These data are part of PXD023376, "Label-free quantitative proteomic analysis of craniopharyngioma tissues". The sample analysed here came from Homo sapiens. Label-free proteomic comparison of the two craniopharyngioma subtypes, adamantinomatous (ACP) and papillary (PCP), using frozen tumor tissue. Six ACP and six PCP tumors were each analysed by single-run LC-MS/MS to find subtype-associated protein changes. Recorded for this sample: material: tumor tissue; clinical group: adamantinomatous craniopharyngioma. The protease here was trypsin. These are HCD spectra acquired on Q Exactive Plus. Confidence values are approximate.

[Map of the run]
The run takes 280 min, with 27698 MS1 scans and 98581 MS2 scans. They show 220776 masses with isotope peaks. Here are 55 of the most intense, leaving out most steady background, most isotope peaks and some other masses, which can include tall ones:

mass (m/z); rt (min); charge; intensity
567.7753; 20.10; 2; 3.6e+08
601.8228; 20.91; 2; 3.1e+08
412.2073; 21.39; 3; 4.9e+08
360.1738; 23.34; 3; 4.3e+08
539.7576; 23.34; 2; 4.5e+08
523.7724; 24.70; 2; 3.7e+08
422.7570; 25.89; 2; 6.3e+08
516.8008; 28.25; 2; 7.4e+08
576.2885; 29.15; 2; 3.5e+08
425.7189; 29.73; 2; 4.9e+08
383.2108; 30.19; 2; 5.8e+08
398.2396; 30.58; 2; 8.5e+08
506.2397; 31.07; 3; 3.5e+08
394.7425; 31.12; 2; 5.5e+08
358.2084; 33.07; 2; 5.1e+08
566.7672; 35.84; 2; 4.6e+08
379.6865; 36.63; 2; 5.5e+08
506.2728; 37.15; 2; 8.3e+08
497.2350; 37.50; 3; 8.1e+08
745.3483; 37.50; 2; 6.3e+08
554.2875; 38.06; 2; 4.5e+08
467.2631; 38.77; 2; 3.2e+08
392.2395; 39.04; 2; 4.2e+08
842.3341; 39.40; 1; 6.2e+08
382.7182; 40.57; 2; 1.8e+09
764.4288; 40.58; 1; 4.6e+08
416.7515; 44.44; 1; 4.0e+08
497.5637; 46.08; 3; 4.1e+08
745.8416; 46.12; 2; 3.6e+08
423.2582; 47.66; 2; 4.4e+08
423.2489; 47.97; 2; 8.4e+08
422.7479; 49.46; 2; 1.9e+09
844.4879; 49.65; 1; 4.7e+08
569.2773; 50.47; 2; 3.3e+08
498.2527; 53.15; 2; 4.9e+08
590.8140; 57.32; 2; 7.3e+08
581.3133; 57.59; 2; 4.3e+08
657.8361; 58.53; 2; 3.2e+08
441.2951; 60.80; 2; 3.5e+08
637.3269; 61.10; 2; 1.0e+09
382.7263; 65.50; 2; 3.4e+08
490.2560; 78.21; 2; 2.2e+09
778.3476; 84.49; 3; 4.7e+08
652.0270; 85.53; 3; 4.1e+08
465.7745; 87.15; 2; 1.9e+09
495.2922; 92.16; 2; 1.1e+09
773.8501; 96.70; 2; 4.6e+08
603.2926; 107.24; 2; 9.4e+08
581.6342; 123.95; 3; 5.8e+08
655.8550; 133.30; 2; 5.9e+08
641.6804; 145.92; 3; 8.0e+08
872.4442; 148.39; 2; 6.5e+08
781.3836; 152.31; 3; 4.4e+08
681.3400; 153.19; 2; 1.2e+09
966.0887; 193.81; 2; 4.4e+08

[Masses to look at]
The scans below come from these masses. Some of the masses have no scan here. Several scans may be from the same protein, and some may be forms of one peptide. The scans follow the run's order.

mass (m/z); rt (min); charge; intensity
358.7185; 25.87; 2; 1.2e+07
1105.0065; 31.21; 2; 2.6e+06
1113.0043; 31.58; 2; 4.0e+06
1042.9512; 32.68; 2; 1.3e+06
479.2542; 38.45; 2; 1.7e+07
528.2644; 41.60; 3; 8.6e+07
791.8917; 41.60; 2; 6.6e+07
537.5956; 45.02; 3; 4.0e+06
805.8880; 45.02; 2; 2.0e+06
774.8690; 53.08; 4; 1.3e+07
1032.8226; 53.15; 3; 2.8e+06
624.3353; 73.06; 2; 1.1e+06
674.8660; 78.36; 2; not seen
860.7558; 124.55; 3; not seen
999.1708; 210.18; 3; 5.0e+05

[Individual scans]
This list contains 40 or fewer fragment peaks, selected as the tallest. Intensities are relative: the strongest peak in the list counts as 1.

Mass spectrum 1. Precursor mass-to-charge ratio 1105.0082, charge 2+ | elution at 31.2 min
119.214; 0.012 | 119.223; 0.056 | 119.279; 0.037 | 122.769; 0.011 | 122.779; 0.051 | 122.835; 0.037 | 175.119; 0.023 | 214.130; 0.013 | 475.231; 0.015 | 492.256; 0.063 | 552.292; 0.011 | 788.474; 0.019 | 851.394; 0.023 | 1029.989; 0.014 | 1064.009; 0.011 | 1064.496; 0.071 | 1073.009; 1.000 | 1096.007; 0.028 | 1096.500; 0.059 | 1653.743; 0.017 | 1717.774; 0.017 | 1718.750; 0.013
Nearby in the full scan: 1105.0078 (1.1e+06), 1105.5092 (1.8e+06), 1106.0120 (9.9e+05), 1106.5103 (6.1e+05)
Annotation: y4 (492.26), precursor-NH3 2+ (1096.50), precursor-H2O 2+ (1096.01), y1 (175.12), b9 (851.39), b18 (1717.77), y4-NH3 (475.23), b2 (214.13), b6 (552.29)
Putative IDs:
  RGPP[Oxidation]GAP[Oxidation]GEMGPQGPP[Oxidation]GEP[Oxidation]GFR, very low
  RGPP[Oxidation]GAP[Oxidation]GEM[Oxidation]GPQGPPGEP[Oxidation]GFR, very low

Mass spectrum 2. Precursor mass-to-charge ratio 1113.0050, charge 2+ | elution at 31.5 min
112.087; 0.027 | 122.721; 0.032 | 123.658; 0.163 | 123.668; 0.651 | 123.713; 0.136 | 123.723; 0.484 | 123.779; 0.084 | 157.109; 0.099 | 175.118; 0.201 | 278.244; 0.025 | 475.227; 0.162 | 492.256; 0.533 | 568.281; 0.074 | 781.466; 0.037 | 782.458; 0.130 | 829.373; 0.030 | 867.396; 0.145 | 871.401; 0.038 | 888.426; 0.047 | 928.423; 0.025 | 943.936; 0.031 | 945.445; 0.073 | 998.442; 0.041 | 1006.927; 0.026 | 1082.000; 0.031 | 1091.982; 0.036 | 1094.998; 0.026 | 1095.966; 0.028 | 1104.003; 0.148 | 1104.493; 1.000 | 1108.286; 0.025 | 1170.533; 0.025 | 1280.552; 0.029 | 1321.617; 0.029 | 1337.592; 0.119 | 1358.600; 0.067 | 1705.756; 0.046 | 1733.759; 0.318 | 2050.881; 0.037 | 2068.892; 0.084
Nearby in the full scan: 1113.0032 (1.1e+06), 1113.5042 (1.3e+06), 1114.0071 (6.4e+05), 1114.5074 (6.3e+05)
Annotation: precursor-NH3 2+ (1104.49), y4 (492.26), b18 (1733.76), y1 (175.12), y4-NH3 (475.23), precursor-H2O 2+ (1104.00), b9 (867.40), b14 (1337.59), y1-H2O (157.11), y21 (2068.89), b6 (568.28), y9 (945.45), y13 (1358.60), y8 (888.43), a18 (1705.76), b10 (998.44), y8-NH3 (871.40), b21 (2050.88), y16 2+ (829.37), b13 (1280.55), imm. R-NH3 (112.09), y9-NH3 (928.42), y11 (1170.53)
Putative IDs:
  RGP[Oxidation]P[Oxidation]GAP[Oxidation]GEMGPQGPP[Oxidation]GEP[Oxidation]GFR, very low

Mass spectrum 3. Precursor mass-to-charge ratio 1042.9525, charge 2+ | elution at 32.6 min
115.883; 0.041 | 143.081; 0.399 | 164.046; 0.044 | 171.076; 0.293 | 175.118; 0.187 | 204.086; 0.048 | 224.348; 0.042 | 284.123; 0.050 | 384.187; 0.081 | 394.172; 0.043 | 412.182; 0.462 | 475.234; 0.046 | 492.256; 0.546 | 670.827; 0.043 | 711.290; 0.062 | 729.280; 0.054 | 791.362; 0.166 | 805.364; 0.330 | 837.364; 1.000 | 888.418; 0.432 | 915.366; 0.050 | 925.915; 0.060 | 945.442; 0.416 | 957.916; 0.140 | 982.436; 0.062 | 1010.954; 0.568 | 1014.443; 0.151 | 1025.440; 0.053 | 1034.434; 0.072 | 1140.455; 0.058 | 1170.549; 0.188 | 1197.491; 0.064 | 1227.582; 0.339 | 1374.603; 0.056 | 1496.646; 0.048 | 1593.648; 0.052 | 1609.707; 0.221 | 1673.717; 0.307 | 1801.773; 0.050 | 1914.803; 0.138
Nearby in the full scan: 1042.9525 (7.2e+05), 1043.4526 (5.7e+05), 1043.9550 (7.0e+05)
Annotation: y16 2+ (837.36), precursor-CH4SO 2+ (1010.95), y4 (492.26), b5 (412.18), y8 (888.42), y9 (945.44), a2 (143.08), y12 (1227.58), y16-CH4SO 2+ (805.36), y16 (1673.72), b2 (171.08), y11 (1170.55), y1 (175.12), y7 (791.36), y20 2+ (1014.44), y19 2+ (957.92), y19 (1914.80), a5 (384.19), precursor-NH3 2+ (1034.43), b13 (1197.49), b8 (711.29), y20-CH4SO 2+ (982.44), y19-CH4SO 2+ (925.92), b12 (1140.46), y13 (1374.60), b17 (1593.65), b3 (284.12), y18 (1801.77), y4-NH3 (475.23), b5-H2O (394.17)
Putative IDs:
  GP[Oxidation]P[Oxidation]GAP[Oxidation]GEM[Oxidation]GPQGPP[Oxidation]GEP[Oxidation]GFR, moderate

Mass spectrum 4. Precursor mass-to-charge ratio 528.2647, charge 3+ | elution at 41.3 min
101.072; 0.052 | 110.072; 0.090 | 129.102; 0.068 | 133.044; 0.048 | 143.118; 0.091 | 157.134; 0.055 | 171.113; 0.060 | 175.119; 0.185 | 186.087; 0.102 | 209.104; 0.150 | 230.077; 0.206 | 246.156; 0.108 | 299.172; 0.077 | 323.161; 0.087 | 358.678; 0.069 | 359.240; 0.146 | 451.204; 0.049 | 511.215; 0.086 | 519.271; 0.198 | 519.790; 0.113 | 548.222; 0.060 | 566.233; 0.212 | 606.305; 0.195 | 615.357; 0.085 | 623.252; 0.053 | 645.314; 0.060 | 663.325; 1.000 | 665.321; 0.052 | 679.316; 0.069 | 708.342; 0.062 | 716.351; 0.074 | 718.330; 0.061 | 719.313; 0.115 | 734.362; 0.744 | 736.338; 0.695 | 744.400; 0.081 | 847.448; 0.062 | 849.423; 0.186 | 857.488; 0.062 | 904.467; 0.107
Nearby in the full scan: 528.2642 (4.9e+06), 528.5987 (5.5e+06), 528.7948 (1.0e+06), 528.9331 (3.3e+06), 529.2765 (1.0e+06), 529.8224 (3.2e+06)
Annotation: y6 (663.33), y7 (734.36), b7 (736.34), b5 (566.23), y4 (519.27), y5 (606.31), b8 (849.42), y1 (175.12), b2 (209.10), y3 (359.24), b7-NH3 (719.31), y2 (246.16), y9 (904.47), internal LG-CO (143.12), imm. H (110.07), y6-H2O 2+ (323.16), internal GLAG (299.17), y7-H2O (716.35), y7-H2O 2+ (358.68), b6 (679.32), a7 (708.34), y8 (847.45), b7-H2O (718.33), y6-H2O (645.31), internal LG (171.11), b5-H2O (548.22), imm. Q (101.07), b4 (451.20), imm. C(cam) (133.04)
Putative IDs:
  AHNQDLGLAGSC[Carbamidomethyl]LAR, very high

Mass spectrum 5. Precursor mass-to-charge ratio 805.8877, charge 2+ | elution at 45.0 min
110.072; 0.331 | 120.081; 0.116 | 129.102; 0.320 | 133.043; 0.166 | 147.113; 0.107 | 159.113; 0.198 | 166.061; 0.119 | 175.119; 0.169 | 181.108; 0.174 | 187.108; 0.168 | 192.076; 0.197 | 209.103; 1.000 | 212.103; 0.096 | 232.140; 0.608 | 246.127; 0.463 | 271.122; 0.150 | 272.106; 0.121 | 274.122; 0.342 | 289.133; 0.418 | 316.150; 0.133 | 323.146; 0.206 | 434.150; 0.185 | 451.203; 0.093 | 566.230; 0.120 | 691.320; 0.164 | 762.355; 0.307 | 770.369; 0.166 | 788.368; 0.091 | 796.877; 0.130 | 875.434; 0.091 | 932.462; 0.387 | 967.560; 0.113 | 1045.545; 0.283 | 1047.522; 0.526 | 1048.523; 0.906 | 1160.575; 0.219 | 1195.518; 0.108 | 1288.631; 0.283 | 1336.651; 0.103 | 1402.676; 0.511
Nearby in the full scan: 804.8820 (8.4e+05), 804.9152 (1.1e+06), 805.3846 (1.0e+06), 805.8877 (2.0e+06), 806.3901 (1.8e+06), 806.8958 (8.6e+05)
Against scan 4, this peptide measures about 27.99 Da heavier. The peaks in common include scan 4's b2, b4, b5 and y1. Moved by the same mass: that scan's y6 to 691.32, y7 to 762.36, y8 to 875.43, y9 to 932.46.
Annotation: b2 (209.10), y13 (1402.68), internal C[Carbamidomethyl]L-CO (246.13), y9 (932.46), internal C[Carbamidomethyl]L (274.12), imm. H (110.07), y7 (762.36), y10 (1045.55), y12 (1288.63), y11 (1160.58), b3 (323.15), a2 (181.11), y1 (175.12), imm. C(cam) (133.04), y14 2+ (770.37), y6 (691.32), precursor-H2O 2+ (796.88), b5 (566.23), b4 (451.20), y8 (875.43)
Putative IDs:
  AHNQDLGLAGS[Formyl]C[Carbamidomethyl]LAR, high

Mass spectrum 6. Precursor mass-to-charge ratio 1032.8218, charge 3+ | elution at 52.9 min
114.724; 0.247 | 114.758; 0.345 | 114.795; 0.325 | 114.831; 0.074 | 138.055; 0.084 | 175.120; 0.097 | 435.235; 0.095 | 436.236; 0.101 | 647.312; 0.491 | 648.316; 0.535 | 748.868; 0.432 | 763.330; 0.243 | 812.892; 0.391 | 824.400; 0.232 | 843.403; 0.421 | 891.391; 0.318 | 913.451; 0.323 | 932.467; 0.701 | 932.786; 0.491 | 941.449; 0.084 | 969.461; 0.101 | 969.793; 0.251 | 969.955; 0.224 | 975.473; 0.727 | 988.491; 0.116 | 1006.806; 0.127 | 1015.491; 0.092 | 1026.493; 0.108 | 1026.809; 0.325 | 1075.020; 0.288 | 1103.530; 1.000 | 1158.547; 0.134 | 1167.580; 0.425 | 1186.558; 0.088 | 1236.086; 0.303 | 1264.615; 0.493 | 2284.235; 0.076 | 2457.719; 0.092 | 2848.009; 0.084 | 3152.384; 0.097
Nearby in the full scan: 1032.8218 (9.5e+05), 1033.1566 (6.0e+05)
Annotation: y23 2+ (1103.53), y30 3+ (975.47), y26 2+ (1264.62), y15 2+ (748.87), y17 2+ (812.89), precursor-H2O 3+ (1026.81), y9 (913.45), b9 (891.39), y25 2+ (1236.09), y22 2+ (1075.02), b8 (763.33), y20 2+ (969.96), b12 (1158.55), y21 2+ (1026.49), y1 (175.12), y19 2+ (941.45)
Putative IDs:
  GDEGPIGHQGPIGQEGAP[Oxidation]GRP[Oxidation]GSP[Oxidation]GLP[Oxidation]GMPGR, very low
  GDEGPIGHQGPIGQEGAP[Oxidation]GRP[Oxidation]GSP[Oxidation]GLPGMP[Oxidation]GR, very low
  GDEGPIGHQGPIGQEGAP[Oxidation]GRP[Oxidation]GSPGLP[Oxidation]GMP[Oxidation]GR, very low

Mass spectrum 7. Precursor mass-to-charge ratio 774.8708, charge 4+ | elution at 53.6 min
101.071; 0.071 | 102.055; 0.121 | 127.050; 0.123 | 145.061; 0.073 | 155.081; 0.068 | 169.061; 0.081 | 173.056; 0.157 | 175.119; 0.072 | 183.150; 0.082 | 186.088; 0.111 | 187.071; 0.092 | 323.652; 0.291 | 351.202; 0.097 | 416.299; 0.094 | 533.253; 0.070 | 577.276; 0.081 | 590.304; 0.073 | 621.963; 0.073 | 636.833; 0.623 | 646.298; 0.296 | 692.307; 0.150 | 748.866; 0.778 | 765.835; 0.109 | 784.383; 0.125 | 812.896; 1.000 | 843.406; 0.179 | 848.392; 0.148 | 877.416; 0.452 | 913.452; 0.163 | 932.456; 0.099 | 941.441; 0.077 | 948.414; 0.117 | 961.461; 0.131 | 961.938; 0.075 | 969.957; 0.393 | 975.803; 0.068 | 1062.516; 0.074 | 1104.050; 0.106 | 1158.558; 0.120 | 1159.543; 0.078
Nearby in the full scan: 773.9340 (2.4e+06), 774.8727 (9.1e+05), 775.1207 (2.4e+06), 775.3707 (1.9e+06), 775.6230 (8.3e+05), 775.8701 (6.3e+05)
Annotation: y17 2+ (812.90), y15 2+ (748.87), y18 2+ (877.42), y20 2+ (969.96), y6 (646.30), y6 2+ (323.65), y26 3+ (843.41), y9 (913.45), b2 (173.06), b18-H2O 2+ (848.39), y16 2+ (784.38), imm. E (102.06), b12 (1158.56), b10 (948.41), internal QG (186.09), y29 3+ (932.46), internal EG (187.07), internal EG-H2O (169.06), y19 2+ (941.44), internal PIGHQG (590.30), a2 (145.06), y1 (175.12), imm. Q (101.07), y5 (533.25), internal GP (155.08)
Putative IDs:
  GDEGPIGHQGPIGQEGAP[Oxidation]GRP[Oxidation]GSPGLP[Oxidation]GMP[Oxidation]GR, very low

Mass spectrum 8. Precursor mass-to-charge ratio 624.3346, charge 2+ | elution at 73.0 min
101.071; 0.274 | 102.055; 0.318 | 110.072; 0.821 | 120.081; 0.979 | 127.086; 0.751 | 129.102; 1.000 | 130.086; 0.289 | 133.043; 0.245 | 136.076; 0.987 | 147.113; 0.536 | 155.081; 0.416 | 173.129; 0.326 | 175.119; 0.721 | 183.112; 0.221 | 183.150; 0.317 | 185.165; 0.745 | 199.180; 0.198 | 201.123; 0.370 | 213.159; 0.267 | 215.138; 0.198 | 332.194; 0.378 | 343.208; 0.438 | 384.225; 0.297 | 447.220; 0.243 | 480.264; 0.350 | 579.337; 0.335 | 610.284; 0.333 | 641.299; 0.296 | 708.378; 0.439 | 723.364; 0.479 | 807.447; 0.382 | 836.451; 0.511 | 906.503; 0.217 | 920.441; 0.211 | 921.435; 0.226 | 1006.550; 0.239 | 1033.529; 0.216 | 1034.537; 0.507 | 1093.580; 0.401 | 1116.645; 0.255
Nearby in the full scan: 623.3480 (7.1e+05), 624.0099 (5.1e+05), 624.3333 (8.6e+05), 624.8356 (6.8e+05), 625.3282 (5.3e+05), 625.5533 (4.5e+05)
Annotation: y1-H2O (129.10), imm. Y (136.08), a2 (127.09), y1 (147.11), y7 (836.45), y6 (723.36), b2 (155.08), y10 (1093.58), y3 (332.19), y5 (610.28), y1-NH3 (130.09), imm. Q (101.07), y4 (447.22), y9 (1006.55)
Putative IDs:
  GPSGLLLYN[Deamidated]GQK, very high

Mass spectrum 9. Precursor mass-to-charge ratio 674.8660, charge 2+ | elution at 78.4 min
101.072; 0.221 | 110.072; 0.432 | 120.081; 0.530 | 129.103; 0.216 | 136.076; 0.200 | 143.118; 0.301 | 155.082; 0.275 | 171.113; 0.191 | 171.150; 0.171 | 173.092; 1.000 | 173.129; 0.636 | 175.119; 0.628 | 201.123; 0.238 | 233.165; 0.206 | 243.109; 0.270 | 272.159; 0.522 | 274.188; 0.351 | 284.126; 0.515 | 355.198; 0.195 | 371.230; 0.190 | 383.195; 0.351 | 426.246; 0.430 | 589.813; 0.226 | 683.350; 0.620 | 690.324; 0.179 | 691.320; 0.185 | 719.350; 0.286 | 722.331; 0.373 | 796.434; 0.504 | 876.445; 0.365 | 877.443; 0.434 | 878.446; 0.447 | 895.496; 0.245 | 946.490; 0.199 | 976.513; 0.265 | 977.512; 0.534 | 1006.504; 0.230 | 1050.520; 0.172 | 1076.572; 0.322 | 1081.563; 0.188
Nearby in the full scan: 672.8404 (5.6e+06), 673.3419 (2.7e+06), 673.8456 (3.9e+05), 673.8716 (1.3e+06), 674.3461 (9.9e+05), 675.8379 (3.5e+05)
Annotation: y1 (175.12), y7 (683.35), internal PGE (284.13), y8 (796.43), y4 (426.25), internal PGEV (383.20), a2 (143.12), y9 (895.50), y12 2+ (589.81), b2 (171.11), y11 (1081.56)
Putative IDs:
  GLPGEVLGAQ[Deamidated]PGPR, high

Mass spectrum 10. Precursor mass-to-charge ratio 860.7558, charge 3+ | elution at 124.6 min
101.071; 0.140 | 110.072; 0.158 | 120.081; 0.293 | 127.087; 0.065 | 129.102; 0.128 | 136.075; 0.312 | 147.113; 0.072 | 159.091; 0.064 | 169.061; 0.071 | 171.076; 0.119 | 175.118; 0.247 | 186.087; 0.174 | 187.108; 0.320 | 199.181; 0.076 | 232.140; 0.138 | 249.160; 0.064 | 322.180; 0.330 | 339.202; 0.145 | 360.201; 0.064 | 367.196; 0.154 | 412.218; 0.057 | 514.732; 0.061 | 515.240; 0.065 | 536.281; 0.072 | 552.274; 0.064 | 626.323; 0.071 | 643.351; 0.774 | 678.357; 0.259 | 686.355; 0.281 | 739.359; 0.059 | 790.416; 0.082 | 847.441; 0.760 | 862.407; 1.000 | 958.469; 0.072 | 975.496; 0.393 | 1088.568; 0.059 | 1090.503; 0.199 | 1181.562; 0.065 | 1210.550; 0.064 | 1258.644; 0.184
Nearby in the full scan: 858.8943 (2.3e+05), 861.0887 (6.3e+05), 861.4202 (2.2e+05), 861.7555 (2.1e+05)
Annotation: y6 (643.35), y8 (847.44), y9 (975.50), y6 2+ (322.18), imm. Y (136.08), imm. F (120.08), y13 2+ (678.36), y1 (175.12), y12 (1258.64), b2 (186.09), internal P[Oxidation]GPV (367.20), imm. Q (101.07), y2 (232.14), internal P[Oxidation]G (171.08), y7 (790.42), y9-NH3 (958.47), y10-NH3 2+ (536.28), b2-NH3 (169.06), y6-NH3 (626.32), b6 (552.27), y3 (360.20), y10 (1088.57), internal P[Oxidation]GLQ (412.22)
Putative IDs:
  GQP[Oxidation]GPVGPQGYNGPP[Oxidation]GLQGFP[Oxidation]GLQGR, very low

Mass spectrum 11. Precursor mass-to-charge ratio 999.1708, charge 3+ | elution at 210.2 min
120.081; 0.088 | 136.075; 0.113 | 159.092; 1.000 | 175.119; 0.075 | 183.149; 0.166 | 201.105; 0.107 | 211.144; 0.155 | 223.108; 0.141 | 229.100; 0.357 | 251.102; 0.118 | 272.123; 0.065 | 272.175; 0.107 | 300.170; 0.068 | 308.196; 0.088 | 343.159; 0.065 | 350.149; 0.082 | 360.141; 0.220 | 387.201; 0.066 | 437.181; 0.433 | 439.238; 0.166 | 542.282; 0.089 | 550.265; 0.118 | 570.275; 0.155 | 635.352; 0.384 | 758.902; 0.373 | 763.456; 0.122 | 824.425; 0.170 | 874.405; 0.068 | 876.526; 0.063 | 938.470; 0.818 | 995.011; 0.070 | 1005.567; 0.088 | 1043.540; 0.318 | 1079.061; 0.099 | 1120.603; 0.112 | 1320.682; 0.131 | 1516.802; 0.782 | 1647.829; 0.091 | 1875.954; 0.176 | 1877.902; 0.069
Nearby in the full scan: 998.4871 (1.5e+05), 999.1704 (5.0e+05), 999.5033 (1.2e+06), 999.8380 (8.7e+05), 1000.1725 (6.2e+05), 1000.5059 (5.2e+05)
Annotation: imm. W (159.09), y16 2+ (938.47), y13 (1516.80), b3 (437.18), y5 (635.35), y13 2+ (758.90), internal PM (229.10), y18 2+ (1043.54), internal PMM (360.14), y16 (1875.95), y14 2+ (824.43), internal PL-CO (183.15), internal PLPM (439.24), internal PLPMM (570.28), internal PL (211.14), a2 (223.11), y11 (1320.68), y6 (763.46), b4 (550.27), b2 (251.10), imm. Y (136.08), y9 (1120.60), internal PM-CO (201.11), internal WL-CO (272.18), y19 2+ (1079.06), y14 (1647.83), y8 (1005.57), internal PLP (308.20), internal YW (350.15), y1 (175.12), y17 2+ (995.01), internal WL (300.17), internal WLS (387.20), y7 (876.53)
Putative IDs:
  SYWLSTTAPLPMMPVAEDEIKPYISR, very high

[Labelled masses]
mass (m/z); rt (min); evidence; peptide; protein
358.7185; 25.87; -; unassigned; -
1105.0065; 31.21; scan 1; RGPP[Oxidation]GAP[Oxidation]GEMGPQGPP[Oxidation]GEP[Oxidation]GFR (only a guess); COL4A2, if the peptide is right
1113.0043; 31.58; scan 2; RGP[Oxidation]P[Oxidation]GAP[Oxidation]GEMGPQGPP[Oxidation]GEP[Oxidation]GFR (only a guess); COL4A2, if the peptide is right
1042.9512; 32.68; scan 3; GP[Oxidation]P[Oxidation]GAP[Oxidation]GEM[Oxidation]GPQGPP[Oxidation]GEP[Oxidation]GFR (uncertain); COL4A2, if the peptide is right
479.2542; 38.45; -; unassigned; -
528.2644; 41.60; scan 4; AHNQDLGLAGSC[Carbamidomethyl]LAR; COL4A2
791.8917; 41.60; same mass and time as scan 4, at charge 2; AHNQDLGLAGSC[Carbamidomethyl]LAR; COL4A2
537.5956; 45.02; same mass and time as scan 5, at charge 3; AHNQDLGLAGS[Formyl]C[Carbamidomethyl]LAR; COL4A2
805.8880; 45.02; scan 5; AHNQDLGLAGS[Formyl]C[Carbamidomethyl]LAR; COL4A2
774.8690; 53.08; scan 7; GDEGPIGHQGPIGQEGAP[Oxidation]GRP[Oxidation]GSPGLP[Oxidation]GMP[Oxidation]GR (only a guess); COL4A2, if the peptide is right
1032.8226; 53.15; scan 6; GDEGPIGHQGPIGQEGAP[Oxidation]GRP[Oxidation]GSP[Oxidation]GLP[Oxidation]GMPGR (only a guess); COL4A2, if the peptide is right
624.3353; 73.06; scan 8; GPSGLLLYN[Deamidated]GQK; AGRN
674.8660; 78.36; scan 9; GLPGEVLGAQ[Deamidated]PGPR; COL4A2
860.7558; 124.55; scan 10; GQP[Oxidation]GPVGPQGYNGPP[Oxidation]GLQGFP[Oxidation]GLQGR (only a guess); COL4A2, if the peptide is right
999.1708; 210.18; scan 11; SYWLSTTAPLPMMPVAEDEIKPYISR; COL4A2

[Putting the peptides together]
- Scans 4, 5, 9 and 11: 3 peptides of Collagen alpha-2(IV) chain (COL4A2, P08572). These scans cover residues 771-784, 1526-1540 and 1564-1589 of its 1712 residues. Scans 1, 2, 3, 6, 7 and 10 may belong here too.